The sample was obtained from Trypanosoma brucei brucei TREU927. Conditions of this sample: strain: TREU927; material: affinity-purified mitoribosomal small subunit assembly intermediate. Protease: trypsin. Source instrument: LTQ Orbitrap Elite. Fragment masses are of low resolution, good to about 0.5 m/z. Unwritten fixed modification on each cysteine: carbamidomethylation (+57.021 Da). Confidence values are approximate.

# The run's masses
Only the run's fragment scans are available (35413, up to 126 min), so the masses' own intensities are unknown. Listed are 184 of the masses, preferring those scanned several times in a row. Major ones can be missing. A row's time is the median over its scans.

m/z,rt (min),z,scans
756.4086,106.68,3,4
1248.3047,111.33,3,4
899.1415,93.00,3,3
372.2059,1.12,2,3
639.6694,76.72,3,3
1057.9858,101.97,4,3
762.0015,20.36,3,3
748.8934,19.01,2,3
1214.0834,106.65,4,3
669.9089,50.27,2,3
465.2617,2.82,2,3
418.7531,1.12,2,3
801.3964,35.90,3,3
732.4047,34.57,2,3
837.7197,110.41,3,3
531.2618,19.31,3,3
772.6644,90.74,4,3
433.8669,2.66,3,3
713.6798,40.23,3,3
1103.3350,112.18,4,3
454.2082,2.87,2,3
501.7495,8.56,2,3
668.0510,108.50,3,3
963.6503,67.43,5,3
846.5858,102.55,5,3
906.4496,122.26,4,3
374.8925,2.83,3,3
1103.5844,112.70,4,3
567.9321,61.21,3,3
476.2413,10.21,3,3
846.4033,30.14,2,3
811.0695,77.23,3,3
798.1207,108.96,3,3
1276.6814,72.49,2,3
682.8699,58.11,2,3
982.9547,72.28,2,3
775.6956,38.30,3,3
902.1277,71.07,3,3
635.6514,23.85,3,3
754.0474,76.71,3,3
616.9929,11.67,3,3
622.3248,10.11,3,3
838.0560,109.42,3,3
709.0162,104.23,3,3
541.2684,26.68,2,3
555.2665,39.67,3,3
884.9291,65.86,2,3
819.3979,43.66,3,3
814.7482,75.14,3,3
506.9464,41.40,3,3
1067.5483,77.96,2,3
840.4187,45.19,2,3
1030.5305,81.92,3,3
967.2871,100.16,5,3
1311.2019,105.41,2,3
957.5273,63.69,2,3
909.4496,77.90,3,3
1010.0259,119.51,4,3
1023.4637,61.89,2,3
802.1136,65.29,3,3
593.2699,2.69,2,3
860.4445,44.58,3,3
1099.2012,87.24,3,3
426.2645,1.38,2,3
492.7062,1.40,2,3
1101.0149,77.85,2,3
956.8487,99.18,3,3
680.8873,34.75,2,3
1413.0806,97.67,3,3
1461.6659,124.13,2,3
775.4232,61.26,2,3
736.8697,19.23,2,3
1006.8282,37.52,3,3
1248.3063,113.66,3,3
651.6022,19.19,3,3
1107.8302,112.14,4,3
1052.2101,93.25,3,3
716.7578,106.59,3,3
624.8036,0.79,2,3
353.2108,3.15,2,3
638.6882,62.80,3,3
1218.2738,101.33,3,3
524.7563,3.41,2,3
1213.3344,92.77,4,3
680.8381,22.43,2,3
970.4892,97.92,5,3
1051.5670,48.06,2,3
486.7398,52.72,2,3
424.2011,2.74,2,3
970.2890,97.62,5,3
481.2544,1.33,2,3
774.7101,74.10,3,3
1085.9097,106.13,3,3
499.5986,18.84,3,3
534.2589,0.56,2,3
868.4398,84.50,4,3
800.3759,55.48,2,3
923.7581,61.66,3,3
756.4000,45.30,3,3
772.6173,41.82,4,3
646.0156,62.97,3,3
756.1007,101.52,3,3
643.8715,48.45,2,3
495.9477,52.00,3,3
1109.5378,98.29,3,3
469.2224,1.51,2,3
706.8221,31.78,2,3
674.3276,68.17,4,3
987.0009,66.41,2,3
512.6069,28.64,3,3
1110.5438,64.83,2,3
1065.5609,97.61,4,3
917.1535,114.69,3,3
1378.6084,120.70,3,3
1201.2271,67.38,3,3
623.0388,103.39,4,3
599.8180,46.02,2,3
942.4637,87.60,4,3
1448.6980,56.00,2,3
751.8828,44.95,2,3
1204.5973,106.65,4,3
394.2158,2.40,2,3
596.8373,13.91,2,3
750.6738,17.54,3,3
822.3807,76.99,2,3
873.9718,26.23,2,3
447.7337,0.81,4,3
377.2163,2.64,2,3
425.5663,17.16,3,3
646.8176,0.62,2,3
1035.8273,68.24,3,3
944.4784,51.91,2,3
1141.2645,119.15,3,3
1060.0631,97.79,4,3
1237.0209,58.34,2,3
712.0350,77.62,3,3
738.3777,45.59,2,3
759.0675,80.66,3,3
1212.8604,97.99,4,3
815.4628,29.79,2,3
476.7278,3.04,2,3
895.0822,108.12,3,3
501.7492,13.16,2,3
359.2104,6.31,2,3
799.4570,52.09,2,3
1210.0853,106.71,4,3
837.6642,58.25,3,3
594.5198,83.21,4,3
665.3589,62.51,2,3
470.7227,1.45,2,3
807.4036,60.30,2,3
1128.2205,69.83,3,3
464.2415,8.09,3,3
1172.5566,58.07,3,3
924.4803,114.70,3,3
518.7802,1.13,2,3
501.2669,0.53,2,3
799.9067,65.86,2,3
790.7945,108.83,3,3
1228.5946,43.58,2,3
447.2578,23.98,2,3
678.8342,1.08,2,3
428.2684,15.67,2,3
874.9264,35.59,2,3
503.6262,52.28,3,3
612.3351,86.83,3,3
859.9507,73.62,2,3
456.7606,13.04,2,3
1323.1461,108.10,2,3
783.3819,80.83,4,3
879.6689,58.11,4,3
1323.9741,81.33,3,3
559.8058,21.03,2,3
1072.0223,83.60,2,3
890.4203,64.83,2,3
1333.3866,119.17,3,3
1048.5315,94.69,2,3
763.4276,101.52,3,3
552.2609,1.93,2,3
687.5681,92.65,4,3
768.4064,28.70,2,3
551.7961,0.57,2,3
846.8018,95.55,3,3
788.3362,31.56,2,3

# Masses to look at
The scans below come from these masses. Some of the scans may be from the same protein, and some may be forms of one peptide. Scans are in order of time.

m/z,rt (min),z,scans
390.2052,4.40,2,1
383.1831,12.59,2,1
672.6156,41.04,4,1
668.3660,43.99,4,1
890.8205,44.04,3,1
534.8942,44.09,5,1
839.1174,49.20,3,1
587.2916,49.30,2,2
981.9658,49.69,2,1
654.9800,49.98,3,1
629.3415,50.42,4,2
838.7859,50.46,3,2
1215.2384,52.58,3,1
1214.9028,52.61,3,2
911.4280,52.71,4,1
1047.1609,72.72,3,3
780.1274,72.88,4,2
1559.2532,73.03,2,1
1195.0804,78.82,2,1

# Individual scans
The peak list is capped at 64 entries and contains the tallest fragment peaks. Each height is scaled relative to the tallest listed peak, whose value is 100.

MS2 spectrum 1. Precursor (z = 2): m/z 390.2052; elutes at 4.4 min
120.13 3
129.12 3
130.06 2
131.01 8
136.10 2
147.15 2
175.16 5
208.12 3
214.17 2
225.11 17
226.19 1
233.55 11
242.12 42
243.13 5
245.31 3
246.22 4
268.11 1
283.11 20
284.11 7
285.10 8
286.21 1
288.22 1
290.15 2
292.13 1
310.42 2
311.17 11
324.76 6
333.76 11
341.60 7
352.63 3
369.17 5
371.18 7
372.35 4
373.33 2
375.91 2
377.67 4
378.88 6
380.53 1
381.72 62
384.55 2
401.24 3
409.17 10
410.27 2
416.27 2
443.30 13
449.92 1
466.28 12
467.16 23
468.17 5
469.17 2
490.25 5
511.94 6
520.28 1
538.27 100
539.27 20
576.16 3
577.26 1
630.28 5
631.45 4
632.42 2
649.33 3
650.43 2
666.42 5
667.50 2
Possible peptides: {"GALEAYR": "75%"}
From: Invariant surface glycoprotein (Tb10.6k15.0940, Q38A30), if the peptide is right
Matched peaks: 129.12 = b2; 175.16 = y1; 214.17 = a3; 225.11 = b3-NH3; 242.12 = b3; 371.18 = b4; 409.17 = y3; 410.27 = y3 13C; 538.27 = y4; 539.27 = y4 13C

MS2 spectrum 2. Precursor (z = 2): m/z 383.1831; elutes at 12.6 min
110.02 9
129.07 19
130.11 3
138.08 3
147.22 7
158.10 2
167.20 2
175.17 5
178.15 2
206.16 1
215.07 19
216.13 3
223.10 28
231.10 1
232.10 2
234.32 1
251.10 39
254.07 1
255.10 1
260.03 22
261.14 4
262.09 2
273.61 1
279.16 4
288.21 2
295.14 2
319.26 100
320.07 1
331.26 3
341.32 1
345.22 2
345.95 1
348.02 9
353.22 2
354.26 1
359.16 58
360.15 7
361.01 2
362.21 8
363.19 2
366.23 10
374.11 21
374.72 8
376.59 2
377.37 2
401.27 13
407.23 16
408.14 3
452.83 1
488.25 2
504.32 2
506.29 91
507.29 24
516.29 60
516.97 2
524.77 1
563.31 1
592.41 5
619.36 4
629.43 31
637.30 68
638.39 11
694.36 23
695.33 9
Possible peptides: {"AGMFPDK": "99%"}
From: Uncharacterized protein (Tb10.406.0510, Q389T7)
Matched peaks: 129.07 = b2; 147.22 = y1; 232.10 = a3; 260.03 = b3; 319.26 = y5 2+; 348.02 = y6 2+; 359.16 = y3; 360.15 = y3 13C; 374.11 = parent-H2O 2+; 407.23 = b4; 408.14 = b4 13C; 506.29 = y4; 507.29 = y4 13C; 637.30 = y5; 638.39 = y5 13C; 694.36 = y6; 695.33 = y6 13C

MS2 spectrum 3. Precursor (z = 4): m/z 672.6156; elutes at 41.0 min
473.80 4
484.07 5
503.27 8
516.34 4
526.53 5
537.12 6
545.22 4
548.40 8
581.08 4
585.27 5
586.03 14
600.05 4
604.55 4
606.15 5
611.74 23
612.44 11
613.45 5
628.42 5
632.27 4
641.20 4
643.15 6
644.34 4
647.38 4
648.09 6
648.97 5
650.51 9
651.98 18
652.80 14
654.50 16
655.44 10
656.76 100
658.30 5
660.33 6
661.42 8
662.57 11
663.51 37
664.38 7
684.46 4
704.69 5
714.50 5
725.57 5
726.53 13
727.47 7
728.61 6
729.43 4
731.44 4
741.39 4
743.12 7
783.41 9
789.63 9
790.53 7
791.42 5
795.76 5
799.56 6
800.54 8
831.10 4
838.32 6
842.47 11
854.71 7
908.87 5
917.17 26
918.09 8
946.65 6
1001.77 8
Possible peptides: {"RVPM[Oxidation]LLKPQQGGQQYFNHFLIR picked at isotope +1": "90%"}
From: Uncharacterized protein (Tb10.406.0510, Q389T7)
Matched peaks: 548.40 = y4; 611.74 = y15 3+; 654.50 = y16 3+; 661.42 = b12 2+; 726.53 = b6; 727.47 = b6 13C; 789.63 = b14 2+; 799.56 = y6; 917.17 = y15 2+; 946.65 = y7

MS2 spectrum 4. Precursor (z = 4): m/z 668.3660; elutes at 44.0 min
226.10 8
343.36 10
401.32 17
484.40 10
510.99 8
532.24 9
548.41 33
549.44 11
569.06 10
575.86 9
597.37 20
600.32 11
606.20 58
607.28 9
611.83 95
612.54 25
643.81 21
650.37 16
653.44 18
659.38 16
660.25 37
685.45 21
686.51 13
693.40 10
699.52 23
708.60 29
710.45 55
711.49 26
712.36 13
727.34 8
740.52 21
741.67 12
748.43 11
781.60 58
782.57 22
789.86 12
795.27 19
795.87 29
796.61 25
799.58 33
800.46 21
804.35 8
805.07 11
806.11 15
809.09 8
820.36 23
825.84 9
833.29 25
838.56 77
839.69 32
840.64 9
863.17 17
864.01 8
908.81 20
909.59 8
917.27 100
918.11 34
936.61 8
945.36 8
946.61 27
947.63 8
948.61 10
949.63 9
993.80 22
Possible peptides: {"RVPMLLKPQQGGQQYFNHFLIR": "99%"}
From: Uncharacterized protein (Tb10.406.0510, Q389T7)
Matched peaks: 343.36 = y5 2+; 401.32 = y3; 484.40 = b4; 548.41 = y4; 549.44 = y4 13C; 597.37 = b5; 611.83 = y15 3+; 653.44 = b12 2+; 685.45 = y5; 693.40 = b6-NH3; 708.60 = b13-H2O 2+ or b18 3+; 710.45 = b6; 711.49 = b6 13C; 740.52 = y12 2+; 781.60 = b14 2+; 799.58 = y6; 800.46 = y6 13C; 804.35 = y13 2+; 838.56 = b7; 839.69 = b7 13C; 863.17 = b15 2+; 917.27 = y15 2+; 936.61 = b16 2+; 946.61 = y7; 947.63 = y7 13C; 993.80 = b17 2+

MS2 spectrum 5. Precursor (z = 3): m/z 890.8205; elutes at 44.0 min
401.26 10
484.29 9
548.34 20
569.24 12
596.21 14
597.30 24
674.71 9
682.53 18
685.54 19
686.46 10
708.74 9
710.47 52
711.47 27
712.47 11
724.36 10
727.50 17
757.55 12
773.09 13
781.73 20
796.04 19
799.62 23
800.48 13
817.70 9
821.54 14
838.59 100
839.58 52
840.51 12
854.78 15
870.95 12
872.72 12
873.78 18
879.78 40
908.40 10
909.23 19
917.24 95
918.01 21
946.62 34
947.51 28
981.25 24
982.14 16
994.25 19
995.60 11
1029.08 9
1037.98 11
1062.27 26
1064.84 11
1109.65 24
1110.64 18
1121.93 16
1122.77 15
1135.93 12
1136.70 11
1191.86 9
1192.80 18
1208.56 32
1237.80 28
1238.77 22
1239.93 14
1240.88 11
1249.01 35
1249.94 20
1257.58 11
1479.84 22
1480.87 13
The same neutral mass as scan 4, in a different charge state and at about the same time. Shared peaks include that scan's b7, b14 2+, y3, y4, y5, y6, y7 and y15 2+.
Possible peptides: {"RVPMLLKPQQGGQQYFNHFLIR": "99%"}
From: Uncharacterized protein (Tb10.406.0510, Q389T7)
Matched peaks: 401.26 = y3; 484.29 = b4; 548.34 = y4; 597.30 = b5; 682.53 = a6; 685.54 = y5; 686.46 = y5 13C; 708.74 = b18 3+ or b13-H2O 2+; 710.47 = b6; 711.47 = b6 13C; 781.73 = b14 2+; 799.62 = y6; 800.48 = y6 13C; 821.54 = b7-NH3; 838.59 = b7; 839.58 = b7 13C; 917.24 = y15 2+; 946.62 = y7; 981.25 = y16 2+; 1037.98 = y17 2+; 1062.27 = b18 2+; 1109.65 = y8; 1110.64 = y8 13C; 1135.93 = b19 2+; 1191.86 = b10; 1208.56 = y20 2+; 1237.80 = y9; 1238.77 = y9 13C; 1249.01 = b21 2+; 1479.84 = y12; 1480.87 = y12 13C

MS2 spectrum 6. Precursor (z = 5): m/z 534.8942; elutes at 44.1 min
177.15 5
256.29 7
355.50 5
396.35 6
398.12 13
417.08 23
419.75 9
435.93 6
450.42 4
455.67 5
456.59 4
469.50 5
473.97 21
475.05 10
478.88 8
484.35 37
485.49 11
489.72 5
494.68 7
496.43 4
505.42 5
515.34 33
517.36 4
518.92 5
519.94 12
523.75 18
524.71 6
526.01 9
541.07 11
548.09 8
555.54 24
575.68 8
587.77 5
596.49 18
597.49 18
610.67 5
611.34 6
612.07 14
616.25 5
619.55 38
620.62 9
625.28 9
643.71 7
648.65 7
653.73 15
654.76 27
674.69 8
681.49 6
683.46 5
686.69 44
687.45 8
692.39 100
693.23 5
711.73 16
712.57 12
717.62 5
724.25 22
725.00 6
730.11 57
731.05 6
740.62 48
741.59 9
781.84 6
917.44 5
The same neutral mass as scan 4, at another charge and at about the same time. The peaks in common include that scan's b4, b12 2+ and y12 2+.
Possible peptides: {"RVPMLLKPQQGGQQYFNHFLIR": "99%"}
From: Uncharacterized protein (Tb10.406.0510, Q389T7)
Matched peaks: 177.15 = b3 2+; 256.29 = b2; 417.08 = b11 3+; 419.75 = b7 2+; 473.97 = y7 2+; 484.35 = b4; 485.49 = b4 13C; 555.54 = y8 2+; 596.49 = b10 2+; 619.55 = y9 2+; 625.28 = b11 2+; 653.73 = b12 2+; 692.39 = y17 3+ or b6-H2O; 711.73 = y11 2+; 717.62 = b13 2+; 730.11 = y18 3+; 740.62 = y12 2+

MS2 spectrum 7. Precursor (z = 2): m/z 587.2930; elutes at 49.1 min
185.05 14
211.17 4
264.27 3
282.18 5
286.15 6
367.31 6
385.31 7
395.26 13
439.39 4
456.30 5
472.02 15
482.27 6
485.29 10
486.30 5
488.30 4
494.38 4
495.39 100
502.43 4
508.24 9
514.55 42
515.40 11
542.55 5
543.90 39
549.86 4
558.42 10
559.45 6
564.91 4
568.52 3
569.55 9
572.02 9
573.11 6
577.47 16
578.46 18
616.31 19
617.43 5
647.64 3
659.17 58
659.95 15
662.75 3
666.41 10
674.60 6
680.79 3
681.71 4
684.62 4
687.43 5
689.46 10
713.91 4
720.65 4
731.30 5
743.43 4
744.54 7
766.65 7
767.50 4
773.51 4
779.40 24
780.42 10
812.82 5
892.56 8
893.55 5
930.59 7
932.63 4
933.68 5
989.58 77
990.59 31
Possible peptides: {"SPPLYMYFR": "99%"}
From: Large ribosomal subunit protein uL3m (Tb03.5L5.850, Q580R4)
Matched peaks: 185.05 = b2; 264.27 = b3-H2O; 282.18 = b3; 367.31 = a4; 395.26 = b4; 485.29 = y3; 495.39 = y7 2+; 543.90 = y8 2+; 558.42 = b5; 578.46 = parent-H2O 2+; 616.31 = y4; 617.43 = y4 13C; 689.46 = b6; 779.40 = y5; 780.42 = y5 13C; 892.56 = y6; 893.55 = y6 13C; 989.58 = y7; 990.59 = y7 13C

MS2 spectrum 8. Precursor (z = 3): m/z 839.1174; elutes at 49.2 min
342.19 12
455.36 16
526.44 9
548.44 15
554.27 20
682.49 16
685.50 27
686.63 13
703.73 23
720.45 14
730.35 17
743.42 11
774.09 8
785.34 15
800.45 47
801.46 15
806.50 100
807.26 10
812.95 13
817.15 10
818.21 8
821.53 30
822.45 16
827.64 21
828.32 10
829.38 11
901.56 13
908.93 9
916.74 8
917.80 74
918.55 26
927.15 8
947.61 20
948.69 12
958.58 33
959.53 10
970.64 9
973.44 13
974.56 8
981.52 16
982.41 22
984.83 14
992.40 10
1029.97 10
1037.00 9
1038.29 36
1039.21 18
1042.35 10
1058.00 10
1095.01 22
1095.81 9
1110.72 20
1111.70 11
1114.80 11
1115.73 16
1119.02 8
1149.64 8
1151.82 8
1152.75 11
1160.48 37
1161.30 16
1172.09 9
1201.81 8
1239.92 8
Relative to scan 4, this peptide measures about 155.10 Da lighter. Shared peaks include scan 4's y4 and y5. Moved by the same mass, divided by the ion's charge: that scan's b14 2+ to 703.73 (b13 2+ here).
Possible peptides: {"VPMLLKPQQGGQQYFN[Deamidated]HFLIR": "98%"}
From: Uncharacterized protein (Tb10.406.0510, Q389T7)
Matched peaks: 526.44 = a5; 548.44 = y4; 682.49 = b6; 685.50 = y5; 686.63 = y5 13C; 703.73 = b13 2+; 800.45 = y6; 801.46 = y6 13C; 806.50 = y20 3+; 917.80 = y15 2+; 947.61 = y7; 948.69 = y7 13C; 981.52 = y16 2+; 984.83 = b17 2+; 1038.29 = y17 2+; 1058.00 = b18 2+; 1110.72 = y8; 1111.70 = y8 13C; 1114.80 = b19 2+; 1149.64 = b11; 1160.48 = y19 2+

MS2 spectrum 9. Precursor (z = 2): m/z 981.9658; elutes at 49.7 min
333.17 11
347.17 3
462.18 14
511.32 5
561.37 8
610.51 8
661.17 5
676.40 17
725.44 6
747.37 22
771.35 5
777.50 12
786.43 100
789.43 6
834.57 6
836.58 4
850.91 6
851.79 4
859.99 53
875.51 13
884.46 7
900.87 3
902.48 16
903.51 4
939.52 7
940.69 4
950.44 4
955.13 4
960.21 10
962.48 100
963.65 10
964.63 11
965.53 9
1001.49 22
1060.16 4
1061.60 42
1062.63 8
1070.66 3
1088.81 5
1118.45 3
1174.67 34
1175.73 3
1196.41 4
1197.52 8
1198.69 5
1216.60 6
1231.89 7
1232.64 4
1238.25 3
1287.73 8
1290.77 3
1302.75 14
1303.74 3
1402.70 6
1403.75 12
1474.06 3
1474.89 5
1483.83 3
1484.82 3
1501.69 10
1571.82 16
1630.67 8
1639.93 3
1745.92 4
Possible peptides: {"DEFPATQLVSQADVEDAK": "99%"}
From: Large ribosomal subunit protein uL3m (Tb03.5L5.850, Q580R4)
Matched peaks: 333.17 = y3; 462.18 = y4; 561.37 = y5; 676.40 = y6; 747.37 = y7; 771.35 = b7-H2O; 777.50 = y15-H2O 2+; 786.43 = y15 2+; 789.43 = b7; 859.99 = y16 2+; 875.51 = y8; 884.46 = b8-H2O; 902.48 = b8; 903.51 = b8 13C; 962.48 = y9; 963.65 = y9 13C; 1001.49 = b9; 1061.60 = y10; 1062.63 = y10 13C; 1070.66 = b10-H2O; 1174.67 = y11; 1175.73 = y11 13C; 1216.60 = b11; 1287.73 = b12; 1302.75 = y12; 1303.74 = y12 13C; 1402.70 = b13; 1403.75 = y13; 1474.89 = y14; 1483.83 = b14-H2O; 1501.69 = b14; 1571.82 = y15; 1630.67 = b15; 1745.92 = b16

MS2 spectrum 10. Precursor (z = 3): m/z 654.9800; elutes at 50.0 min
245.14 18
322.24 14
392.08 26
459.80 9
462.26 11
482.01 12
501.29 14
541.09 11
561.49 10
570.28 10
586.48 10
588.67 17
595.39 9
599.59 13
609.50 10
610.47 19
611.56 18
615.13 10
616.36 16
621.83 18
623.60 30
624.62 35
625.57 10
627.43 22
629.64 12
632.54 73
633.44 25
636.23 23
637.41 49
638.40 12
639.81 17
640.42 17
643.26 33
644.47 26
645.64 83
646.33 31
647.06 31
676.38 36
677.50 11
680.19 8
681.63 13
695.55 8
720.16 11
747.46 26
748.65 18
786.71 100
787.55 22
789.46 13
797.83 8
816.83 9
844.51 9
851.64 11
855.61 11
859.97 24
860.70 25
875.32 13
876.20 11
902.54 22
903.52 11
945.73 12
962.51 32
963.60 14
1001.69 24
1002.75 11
The same neutral mass as scan 9, at another charge and at about the same time. The peaks in common include scan 9's y4, y5, y6, y7, y8, y9, y15 2+ and y16 2+.
Possible peptides: {"DEFPATQLVSQADVEDAK": "99%"}
From: Large ribosomal subunit protein uL3m (Tb03.5L5.850, Q580R4)
Matched peaks: 245.14 = b2; 392.08 = b3; 462.26 = y4; 482.01 = y9 2+; 501.29 = b9 2+; 561.49 = y5; 676.38 = y6; 677.50 = y6 13C; 747.46 = y7; 786.71 = y15 2+; 789.46 = b7; 859.97 = y16 2+; 875.32 = y8; 902.54 = b8; 903.52 = b8 13C; 962.51 = y9; 963.60 = y9 13C; 1001.69 = b9; 1002.75 = b9 13C

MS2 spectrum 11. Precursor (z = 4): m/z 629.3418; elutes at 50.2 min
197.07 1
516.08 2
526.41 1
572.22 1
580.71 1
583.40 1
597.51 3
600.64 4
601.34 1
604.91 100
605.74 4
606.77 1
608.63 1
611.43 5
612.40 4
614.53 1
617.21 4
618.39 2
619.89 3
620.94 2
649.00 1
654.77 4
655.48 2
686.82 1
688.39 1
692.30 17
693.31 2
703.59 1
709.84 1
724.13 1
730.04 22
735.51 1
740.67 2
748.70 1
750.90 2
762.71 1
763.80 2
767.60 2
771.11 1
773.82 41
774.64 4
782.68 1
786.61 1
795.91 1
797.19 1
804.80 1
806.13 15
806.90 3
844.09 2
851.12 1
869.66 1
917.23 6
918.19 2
Possible peptides: {"VPMLLKPQQGGQQYFNHFLIR": "90%"}
From: Uncharacterized protein (Tb10.406.0510, Q389T7)
Matched peaks: 692.30 = y17 3+; 730.04 = y18 3+; 740.67 = y12 2+; 773.82 = y19 3+; 806.13 = y20 3+; 917.23 = y15 2+

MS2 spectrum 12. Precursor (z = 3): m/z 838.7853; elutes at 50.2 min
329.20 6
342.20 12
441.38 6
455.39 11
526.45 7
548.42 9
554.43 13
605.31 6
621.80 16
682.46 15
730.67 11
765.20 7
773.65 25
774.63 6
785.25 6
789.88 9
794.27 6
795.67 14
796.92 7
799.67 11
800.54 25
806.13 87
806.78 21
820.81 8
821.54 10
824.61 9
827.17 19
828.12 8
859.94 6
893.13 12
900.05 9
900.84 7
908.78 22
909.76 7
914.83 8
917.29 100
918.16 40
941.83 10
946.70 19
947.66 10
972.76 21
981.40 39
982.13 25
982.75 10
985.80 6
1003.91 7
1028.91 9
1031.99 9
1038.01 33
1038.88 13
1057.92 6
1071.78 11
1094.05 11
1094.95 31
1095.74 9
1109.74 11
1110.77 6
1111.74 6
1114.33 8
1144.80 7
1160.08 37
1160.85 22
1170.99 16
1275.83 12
The same neutral mass as scan 11, at another charge and at about the same time. Recurring here: scan 11's y15 2+, y19 3+ and y20 3+.
Possible peptides: {"VPMLLKPQQGGQQYFNHFLIR": "99%"}
From: Uncharacterized protein (Tb10.406.0510, Q389T7)
Matched peaks: 441.38 = b4; 526.45 = a5; 548.42 = y4; 554.43 = b5; 682.46 = b6; 773.65 = y19 3+; 785.25 = b14 2+; 799.67 = y6; 806.13 = y20 3+; 917.29 = y15 2+; 946.70 = y7; 947.66 = y7 13C; 981.40 = y16 2+; 1038.01 = y17 2+; 1057.92 = b18 2+; 1094.05 = y18 2+; 1109.74 = y8; 1110.77 = y8 13C; 1114.33 = b19 2+; 1160.08 = y19 2+; 1170.99 = b20 2+

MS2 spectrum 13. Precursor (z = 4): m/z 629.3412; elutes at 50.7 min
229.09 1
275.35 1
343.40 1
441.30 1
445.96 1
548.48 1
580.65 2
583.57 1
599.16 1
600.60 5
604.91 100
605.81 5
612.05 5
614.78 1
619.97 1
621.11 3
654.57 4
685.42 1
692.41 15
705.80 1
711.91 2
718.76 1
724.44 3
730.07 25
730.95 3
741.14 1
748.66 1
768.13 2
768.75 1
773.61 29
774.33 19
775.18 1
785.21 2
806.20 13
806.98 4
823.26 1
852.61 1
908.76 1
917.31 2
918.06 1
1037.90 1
The same neutral mass as scan 12, at another charge and at about the same time. Recurring here: scan 12's y15 2+, y19 3+ and y20 3+.
Possible peptides: {"VPMLLKPQQGGQQYFNHFLIR": "99%"}
From: Uncharacterized protein (Tb10.406.0510, Q389T7)
Matched peaks: 692.41 = y17 3+; 730.07 = y18 3+; 773.61 = y19 3+; 806.20 = y20 3+; 917.31 = y15 2+

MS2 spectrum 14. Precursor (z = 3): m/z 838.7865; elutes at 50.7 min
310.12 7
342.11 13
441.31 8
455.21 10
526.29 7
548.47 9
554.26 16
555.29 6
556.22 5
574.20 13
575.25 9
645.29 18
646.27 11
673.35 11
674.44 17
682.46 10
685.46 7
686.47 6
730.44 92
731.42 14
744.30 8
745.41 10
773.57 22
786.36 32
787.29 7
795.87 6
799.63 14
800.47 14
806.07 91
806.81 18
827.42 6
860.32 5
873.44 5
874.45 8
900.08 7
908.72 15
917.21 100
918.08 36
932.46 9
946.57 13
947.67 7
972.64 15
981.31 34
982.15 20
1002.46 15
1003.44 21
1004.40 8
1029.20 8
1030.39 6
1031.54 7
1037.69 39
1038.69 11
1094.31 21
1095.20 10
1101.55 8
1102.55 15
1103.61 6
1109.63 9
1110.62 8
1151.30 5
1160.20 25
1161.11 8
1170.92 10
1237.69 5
The same neutral mass as scan 11, at another charge. The peaks in common include that scan's y15 2+, y19 3+ and y20 3+.
Possible peptides: {"VPMLLKPQQGGQQYFNHFLIR": "99%"}
From: Uncharacterized protein (Tb10.406.0510, Q389T7)
Matched peaks: 310.12 = b3-H2O; 342.11 = b6 2+; 441.31 = b4; 548.47 = y4; 554.26 = b5; 682.46 = b6; 685.46 = y5; 773.57 = y19 3+; 799.63 = y6; 806.07 = y20 3+; 917.21 = y15 2+; 946.57 = y7; 947.67 = y7 13C; 981.31 = y16 2+; 1037.69 = y17 2+; 1094.31 = y18 2+; 1109.63 = y8; 1170.92 = b20 2+; 1237.69 = y9

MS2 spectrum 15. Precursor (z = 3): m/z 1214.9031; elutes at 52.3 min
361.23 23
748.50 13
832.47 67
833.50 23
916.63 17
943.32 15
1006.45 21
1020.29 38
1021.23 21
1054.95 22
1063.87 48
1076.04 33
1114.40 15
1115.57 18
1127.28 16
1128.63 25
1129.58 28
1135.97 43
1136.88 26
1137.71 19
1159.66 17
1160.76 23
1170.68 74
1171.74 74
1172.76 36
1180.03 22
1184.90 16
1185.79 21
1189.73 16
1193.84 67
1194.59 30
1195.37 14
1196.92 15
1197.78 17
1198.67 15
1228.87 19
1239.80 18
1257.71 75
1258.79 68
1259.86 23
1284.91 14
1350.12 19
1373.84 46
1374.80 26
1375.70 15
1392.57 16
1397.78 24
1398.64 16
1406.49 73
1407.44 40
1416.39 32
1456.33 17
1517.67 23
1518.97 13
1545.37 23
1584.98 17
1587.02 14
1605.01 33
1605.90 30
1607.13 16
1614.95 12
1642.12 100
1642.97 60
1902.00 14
Possible peptides: {"STNDRLTQQDVDNASGQAHSFISPQLPQMDWR": "90%"}
From: Uncharacterized protein (Tb10.406.0510, Q389T7)
Matched peaks: 361.23 = y2; 832.47 = y6; 833.50 = y6 13C; 916.63 = b8; 1020.29 = b19 2+; 1063.87 = b20 2+; 1076.04 = y28 3+; 1114.40 = y29 3+; 1135.97 = y20 2+; 1159.66 = b10; 1170.68 = y9; 1184.90 = b22-H2O 2+ or y21-NH3 2+; 1193.84 = b22 2+; 1239.80 = y10-H2O; 1257.71 = y10; 1350.12 = b25 2+; 1373.84 = b12; 1374.80 = b12 13C; 1406.49 = b26 2+; 1518.97 = b28 2+; 1605.01 = y13; 1605.90 = y13 13C; 1642.12 = b30 2+; 1902.00 = b18

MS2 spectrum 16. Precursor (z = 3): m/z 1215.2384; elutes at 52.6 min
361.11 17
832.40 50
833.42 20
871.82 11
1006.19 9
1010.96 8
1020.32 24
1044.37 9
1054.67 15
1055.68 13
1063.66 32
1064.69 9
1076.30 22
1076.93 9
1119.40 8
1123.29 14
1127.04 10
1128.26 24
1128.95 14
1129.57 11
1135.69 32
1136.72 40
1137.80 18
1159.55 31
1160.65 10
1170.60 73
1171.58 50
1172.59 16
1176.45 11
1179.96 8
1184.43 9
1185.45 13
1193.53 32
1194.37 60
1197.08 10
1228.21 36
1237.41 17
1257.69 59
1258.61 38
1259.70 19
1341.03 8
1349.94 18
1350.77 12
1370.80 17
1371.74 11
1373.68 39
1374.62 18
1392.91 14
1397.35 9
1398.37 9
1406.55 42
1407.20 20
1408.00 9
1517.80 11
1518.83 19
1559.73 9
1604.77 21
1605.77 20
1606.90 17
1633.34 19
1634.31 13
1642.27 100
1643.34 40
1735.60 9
Possible peptides: {"STNDRLTQQDVDN[Deamidated]ASGQAHSFISPQLPQMDWR": "50%", "STNDRLTQQDVDNASGQ[Deamidated]AHSFISPQLPQMDWR": "20%", "STN[Deamidated]DRLTQQDVDNASGQAHSFISPQLPQMDWR": "10%"}
These differ only in where the modification sits.
From: Uncharacterized protein (Tb10.406.0510, Q389T7), if the peptide is right
Matched peaks, taking the likeliest candidate: 361.11 = y2; 832.40 = y6; 833.42 = y6 13C; 1076.30 = y28 3+; 1127.04 = y20-H2O 2+; 1159.55 = b10; 1160.65 = b10 13C; 1170.60 = y9; 1171.58 = y9 13C; 1193.53 = y21 2+; 1194.37 = b22 2+; 1257.69 = y10; 1370.80 = y11; 1371.74 = y11 13C; 1373.68 = b12; 1374.62 = b12 13C; 1406.55 = b26 2+; 1517.80 = y12; 1559.73 = b14; 1604.77 = y13; 1605.77 = y13 13C; 1633.34 = b30-H2O 2+; 1642.27 = b30 2+; 1735.60 = b31 2+

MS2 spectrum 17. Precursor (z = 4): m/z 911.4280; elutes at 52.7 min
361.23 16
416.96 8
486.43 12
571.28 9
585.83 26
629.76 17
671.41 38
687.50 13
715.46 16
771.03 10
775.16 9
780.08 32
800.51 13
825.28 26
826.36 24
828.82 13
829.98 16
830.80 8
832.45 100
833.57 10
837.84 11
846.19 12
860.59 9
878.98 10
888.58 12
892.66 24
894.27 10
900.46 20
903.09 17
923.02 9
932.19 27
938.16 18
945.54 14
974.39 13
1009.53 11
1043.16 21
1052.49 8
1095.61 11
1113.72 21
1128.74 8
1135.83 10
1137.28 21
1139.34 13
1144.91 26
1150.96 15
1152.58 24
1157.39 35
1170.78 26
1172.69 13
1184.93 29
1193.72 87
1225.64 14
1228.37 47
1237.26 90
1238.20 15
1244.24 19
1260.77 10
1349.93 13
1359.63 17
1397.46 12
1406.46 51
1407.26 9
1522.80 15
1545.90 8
Same neutral mass as scan 15, in a different charge state and at about the same time. The peaks in common include that scan's b22 2+, b25 2+, b26 2+, y2, y6, y9 and y20 2+.
Possible peptides: {"STNDRLTQQDVDNASGQAHSFISPQLPQMDWR": "90%"}
From: Uncharacterized protein (Tb10.406.0510, Q389T7)
Matched peaks: 361.23 = y2; 416.96 = y6 2+; 585.83 = y9 2+; 629.76 = b11 2+ or y10 2+; 687.50 = b12 2+ or b6; 780.08 = b14 2+; 825.28 = b23 3+; 832.45 = y6; 833.57 = y6 13C; 945.54 = y7; 1043.16 = y18 2+; 1135.83 = y20 2+; 1137.28 = b21 2+; 1152.58 = y9-H2O or y30 3+; 1170.78 = y9; 1193.72 = b22 2+; 1228.37 = b23-H2O 2+; 1237.26 = b23 2+; 1349.93 = b25 2+; 1406.46 = b26 2+

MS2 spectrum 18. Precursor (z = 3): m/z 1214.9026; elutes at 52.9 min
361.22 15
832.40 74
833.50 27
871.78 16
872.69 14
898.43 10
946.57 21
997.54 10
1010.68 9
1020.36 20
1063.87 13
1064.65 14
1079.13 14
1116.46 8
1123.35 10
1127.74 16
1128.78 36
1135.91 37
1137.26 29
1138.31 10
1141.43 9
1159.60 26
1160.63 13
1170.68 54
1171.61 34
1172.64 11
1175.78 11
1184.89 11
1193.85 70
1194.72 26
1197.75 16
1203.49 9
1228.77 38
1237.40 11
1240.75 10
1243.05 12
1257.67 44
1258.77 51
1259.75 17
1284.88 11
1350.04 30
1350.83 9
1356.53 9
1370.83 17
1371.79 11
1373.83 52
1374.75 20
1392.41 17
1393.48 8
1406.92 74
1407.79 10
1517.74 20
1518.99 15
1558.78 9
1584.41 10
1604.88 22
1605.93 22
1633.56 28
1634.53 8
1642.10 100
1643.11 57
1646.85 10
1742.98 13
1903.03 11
Same precursor as scan 15. Recurring here: scan 15's b25 2+, b30 2+, y2, y6, y9, y10, y13 and y20 2+.
Possible peptides: {"STNDRLTQQDVDNASGQAHSFISPQLPQMDWR": "90%"}
From: Uncharacterized protein (Tb10.406.0510, Q389T7)
Matched peaks: 361.22 = y2; 832.40 = y6; 833.50 = y6 13C; 871.78 = y14 2+; 898.43 = b8-H2O; 1020.36 = b19 2+; 1063.87 = b20 2+; 1135.91 = y20 2+; 1137.26 = b21 2+; 1159.60 = b10; 1160.63 = b10 13C; 1170.68 = y9; 1171.61 = y9 13C; 1193.85 = b22 2+; 1237.40 = b23 2+; 1240.75 = b11-H2O or y10-NH3; 1243.05 = y22 2+; 1257.67 = y10; 1258.77 = b11; 1259.75 = b11 13C; 1350.04 = b25 2+; 1370.83 = y11; 1371.79 = y11 13C; 1373.83 = b12; 1374.75 = b12 13C; 1517.74 = y12; 1558.78 = b14; 1584.41 = b29 2+; 1604.88 = y13; 1605.93 = y13 13C; 1642.10 = b30 2+

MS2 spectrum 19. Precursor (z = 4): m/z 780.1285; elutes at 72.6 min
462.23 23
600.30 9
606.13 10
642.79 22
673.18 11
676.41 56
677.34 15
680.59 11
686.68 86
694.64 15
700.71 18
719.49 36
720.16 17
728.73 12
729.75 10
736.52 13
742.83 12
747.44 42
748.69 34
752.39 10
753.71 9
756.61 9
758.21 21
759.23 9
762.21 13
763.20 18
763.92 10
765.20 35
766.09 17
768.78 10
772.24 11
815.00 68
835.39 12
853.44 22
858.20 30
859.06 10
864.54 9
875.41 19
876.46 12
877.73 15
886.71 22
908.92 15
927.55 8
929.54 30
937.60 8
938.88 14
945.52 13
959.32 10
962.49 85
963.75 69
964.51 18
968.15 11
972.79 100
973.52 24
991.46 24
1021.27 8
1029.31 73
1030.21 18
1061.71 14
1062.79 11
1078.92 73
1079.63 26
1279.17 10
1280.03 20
Compared with scan 10, this peptide measures about 1154.57 Da heavier. The peaks in common include that scan's y4, y6, y7, y8 and y9. Shifted by that mass, divided by the ion's charge: scan 10's b9 2+ to 1078.92 (b18 2+ here).
Possible peptides: {"SPPLYMYFRDEFPATQLVSQADVEDAK": "90%"}
From: Large ribosomal subunit protein uL3m (Tb03.5L5.850, Q580R4)
Matched peaks: 462.23 = y4; 676.41 = y6; 677.34 = y6 13C; 747.44 = y7; 858.20 = b14 2+; 875.41 = y8; 876.46 = y8 13C; 908.92 = b15 2+ or y23 3+; 962.49 = y9; 972.79 = b16 2+; 1029.31 = b17 2+; 1078.92 = b18 2+; 1279.17 = b22 2+

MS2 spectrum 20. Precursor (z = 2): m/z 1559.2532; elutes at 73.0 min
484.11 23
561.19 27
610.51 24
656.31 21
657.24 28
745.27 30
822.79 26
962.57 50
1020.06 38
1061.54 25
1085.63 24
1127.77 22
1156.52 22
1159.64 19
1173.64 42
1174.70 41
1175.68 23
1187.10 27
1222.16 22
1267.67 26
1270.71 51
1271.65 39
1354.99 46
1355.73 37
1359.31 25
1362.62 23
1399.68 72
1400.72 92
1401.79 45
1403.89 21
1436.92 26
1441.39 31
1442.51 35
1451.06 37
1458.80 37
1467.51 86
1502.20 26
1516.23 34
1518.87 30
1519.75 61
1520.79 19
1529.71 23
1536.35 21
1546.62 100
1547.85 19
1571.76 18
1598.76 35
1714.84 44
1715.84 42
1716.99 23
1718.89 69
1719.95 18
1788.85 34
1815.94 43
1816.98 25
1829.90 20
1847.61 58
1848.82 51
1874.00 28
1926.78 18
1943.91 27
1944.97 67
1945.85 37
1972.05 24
Against scan 10, the neutral mass is about 1154.57 Da heavier. Recurring here: that scan's y5 and y9. Moved by the same mass: scan 10's b2 to 1399.68 (b11 here), b3 to 1546.62 (b12 here), b7 to 1943.91 (b16 here).
Possible peptides: {"SPPLYMYFRDEFPATQLVSQADVEDAK": "99%"}
From: Large ribosomal subunit protein uL3m (Tb03.5L5.850, Q580R4)
Matched peaks: 561.19 = y5; 962.57 = y9; 1061.54 = y10; 1127.77 = a9; 1156.52 = y11-H2O; 1270.71 = b10; 1271.65 = b10 13C; 1362.62 = y23 2+; 1399.68 = b11; 1403.89 = y13; 1467.51 = y25 2+; 1529.71 = b12-NH3; 1546.62 = b12; 1571.76 = y15; 1714.84 = b14; 1715.84 = b14 13C; 1718.89 = y16; 1719.95 = y16 13C; 1815.94 = b15; 1816.98 = b15 13C; 1829.90 = y17-H2O; 1847.61 = y17; 1926.78 = b16-NH3; 1943.91 = b16

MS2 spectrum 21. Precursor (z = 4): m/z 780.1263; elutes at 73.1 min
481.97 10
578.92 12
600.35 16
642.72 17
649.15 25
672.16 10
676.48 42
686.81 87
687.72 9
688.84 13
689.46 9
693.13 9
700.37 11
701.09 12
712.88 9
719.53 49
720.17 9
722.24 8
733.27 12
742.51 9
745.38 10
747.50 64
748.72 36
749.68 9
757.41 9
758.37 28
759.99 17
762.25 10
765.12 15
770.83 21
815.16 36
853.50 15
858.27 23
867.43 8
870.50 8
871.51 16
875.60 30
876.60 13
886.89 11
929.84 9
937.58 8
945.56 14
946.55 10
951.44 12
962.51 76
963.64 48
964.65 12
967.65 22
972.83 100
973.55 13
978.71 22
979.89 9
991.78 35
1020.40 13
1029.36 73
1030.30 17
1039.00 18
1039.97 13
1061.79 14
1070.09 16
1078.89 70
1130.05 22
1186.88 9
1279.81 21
The same precursor as scan 19 and at about the same time. Recurring here: scan 19's b14 2+, b16 2+, b17 2+, b18 2+, y6, y7, y8 and y9.
Possible peptides: {"SPPLYMYFRDEFPATQLVSQADVEDAK": "90%"}
From: Large ribosomal subunit protein uL3m (Tb03.5L5.850, Q580R4)
Matched peaks: 481.97 = y9 2+; 676.48 = y6; 689.46 = b6; 747.50 = y7; 858.27 = b14 2+; 875.60 = y8; 876.60 = y8 13C; 945.56 = y9-NH3; 946.55 = y9-NH3 13C; 962.51 = y9; 963.64 = y9 13C; 972.83 = b16 2+; 1029.36 = b17 2+; 1061.79 = y10; 1078.89 = b18 2+

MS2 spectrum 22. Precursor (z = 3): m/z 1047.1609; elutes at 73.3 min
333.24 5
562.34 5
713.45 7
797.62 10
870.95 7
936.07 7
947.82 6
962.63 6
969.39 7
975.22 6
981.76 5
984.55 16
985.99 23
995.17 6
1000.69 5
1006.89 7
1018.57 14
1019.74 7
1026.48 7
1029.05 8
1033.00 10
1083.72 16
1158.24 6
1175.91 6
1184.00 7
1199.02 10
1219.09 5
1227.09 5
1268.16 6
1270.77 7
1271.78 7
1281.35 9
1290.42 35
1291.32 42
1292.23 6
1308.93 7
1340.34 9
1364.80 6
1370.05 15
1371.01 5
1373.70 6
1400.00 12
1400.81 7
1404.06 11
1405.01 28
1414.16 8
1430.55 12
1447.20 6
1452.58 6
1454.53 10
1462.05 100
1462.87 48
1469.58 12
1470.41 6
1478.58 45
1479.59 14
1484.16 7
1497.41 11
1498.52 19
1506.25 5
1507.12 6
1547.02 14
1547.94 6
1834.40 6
Possible peptides: {"SPPLYMYFRDEFPATQLVSQADVEDAK and a sodium ion in place of a proton (+21.982 Da), position not fixed by the fragments": "40%"}
From: Large ribosomal subunit protein uL3m (Tb03.5L5.850, Q580R4), if the peptide is right
Matched peaks: 333.24 = y3; 713.45 = y13 2+; 797.62 = y15 2+; 981.76 = b8-H2O; 984.55 = y9; 985.99 = y25 3+; 1018.57 = y26 3+; 1029.05 = b17 2+; 1083.72 = y10; 1270.77 = b10; 1271.78 = b10 13C; 1281.35 = b22-H2O 2+; 1290.42 = b22 2+; 1291.32 = y22 2+; 1400.00 = b11; 1400.81 = b11 13C; 1462.05 = b25 2+; 1469.58 = y25-H2O 2+; 1478.58 = y25 2+; 1497.41 = b26 2+; 1547.02 = b12; 1547.94 = b12 13C

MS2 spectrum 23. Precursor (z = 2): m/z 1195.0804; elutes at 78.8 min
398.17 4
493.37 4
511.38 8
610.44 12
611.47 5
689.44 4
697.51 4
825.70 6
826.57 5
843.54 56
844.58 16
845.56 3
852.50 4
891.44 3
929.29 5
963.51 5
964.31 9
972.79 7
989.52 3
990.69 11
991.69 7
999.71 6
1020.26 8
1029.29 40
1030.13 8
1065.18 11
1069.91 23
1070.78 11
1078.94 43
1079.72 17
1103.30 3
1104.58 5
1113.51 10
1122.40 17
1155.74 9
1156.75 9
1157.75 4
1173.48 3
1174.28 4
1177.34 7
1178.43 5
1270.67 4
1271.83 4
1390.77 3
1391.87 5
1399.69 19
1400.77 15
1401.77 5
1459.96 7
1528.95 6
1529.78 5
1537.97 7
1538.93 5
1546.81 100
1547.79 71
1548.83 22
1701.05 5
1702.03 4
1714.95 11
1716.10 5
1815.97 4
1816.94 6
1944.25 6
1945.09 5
Relative to scan 21, the neutral mass is about 728.33 Da lighter. Recurring here: scan 21's b6, b17 2+ and b18 2+.
Possible peptides: {"SPPLYMYFRDEFPATQLVSQ": "99%"}
From: Large ribosomal subunit protein uL3m (Tb03.5L5.850, Q580R4)
Matched peaks: 689.44 = b6; 825.70 = y8-H2O; 843.54 = y8; 844.58 = y8 13C; 852.50 = b7; 990.69 = y9; 991.69 = y9 13C; 999.71 = b8; 1029.29 = b17 2+; 1078.94 = b18 2+; 1103.30 = y18 2+; 1122.40 = b19 2+; 1155.74 = b9; 1156.75 = b9 13C; 1270.67 = b10; 1390.77 = y12; 1399.69 = b11; 1400.77 = b11 13C; 1528.95 = b12-H2O; 1537.97 = y13; 1538.93 = y13 13C; 1546.81 = b12; 1547.79 = b12 13C; 1701.05 = y14; 1702.03 = y14 13C; 1714.95 = b14; 1716.10 = b14 13C; 1815.97 = b15

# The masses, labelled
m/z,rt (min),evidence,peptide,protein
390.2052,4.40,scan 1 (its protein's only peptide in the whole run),GALEAYR (uncertain),"Invariant surface glycoprotein (Q38A30), if the peptide is right (rests on one peptide)"
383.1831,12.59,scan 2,AGMFPDK,Uncharacterized protein (Q389T7)
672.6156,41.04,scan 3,RVPM[Oxidation]LLKPQQGGQQYFNHFLIR picked at isotope +1,Uncharacterized protein (Q389T7)
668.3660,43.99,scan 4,RVPMLLKPQQGGQQYFNHFLIR,Uncharacterized protein (Q389T7)
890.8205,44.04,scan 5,RVPMLLKPQQGGQQYFNHFLIR,Uncharacterized protein (Q389T7)
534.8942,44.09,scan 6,RVPMLLKPQQGGQQYFNHFLIR,Uncharacterized protein (Q389T7)
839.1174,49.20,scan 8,VPMLLKPQQGGQQYFN[Deamidated]HFLIR,Uncharacterized protein (Q389T7)
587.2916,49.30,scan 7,SPPLYMYFR,Tb03.5L5.850
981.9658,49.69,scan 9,DEFPATQLVSQADVEDAK,Tb03.5L5.850
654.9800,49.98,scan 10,DEFPATQLVSQADVEDAK,Tb03.5L5.850
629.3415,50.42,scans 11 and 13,VPMLLKPQQGGQQYFNHFLIR,Uncharacterized protein (Q389T7)
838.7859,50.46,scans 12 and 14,VPMLLKPQQGGQQYFNHFLIR,Uncharacterized protein (Q389T7)
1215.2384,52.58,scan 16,STNDRLTQQDVDN[Deamidated]ASGQAHSFISPQLPQMDWR (only a guess),"Uncharacterized protein (Q389T7), if the peptide is right"
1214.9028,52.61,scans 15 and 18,STNDRLTQQDVDNASGQAHSFISPQLPQMDWR,Uncharacterized protein (Q389T7)
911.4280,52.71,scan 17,STNDRLTQQDVDNASGQAHSFISPQLPQMDWR,Uncharacterized protein (Q389T7)
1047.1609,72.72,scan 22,"SPPLYMYFRDEFPATQLVSQADVEDAK and a sodium ion in place of a proton (+21.982 Da), position not fixed by the fragments (only a guess)","Tb03.5L5.850, if the peptide is right"
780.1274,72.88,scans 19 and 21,SPPLYMYFRDEFPATQLVSQADVEDAK,Tb03.5L5.850
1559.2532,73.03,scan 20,SPPLYMYFRDEFPATQLVSQADVEDAK,Tb03.5L5.850
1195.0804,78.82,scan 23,SPPLYMYFRDEFPATQLVSQ,Tb03.5L5.850

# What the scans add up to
- Scans 2, 3, 4, 5, 6, 8, 11, 12, 13, 14, 15, 17 and 18: 4 peptides of Uncharacterized protein (Tb10.406.0510, Q389T7). These scans cover residues 18-24 and 27-80 of its 326 residues. Scan 16 may belong here too.
- Scans 7, 9, 10, 19, 20, 21 and 23: 4 peptides of Large ribosomal subunit protein uL3m (Tb03.5L5.850, Q580R4). These scans cover residues 383-409 of its 473 residues. Scan 22 may belong here too.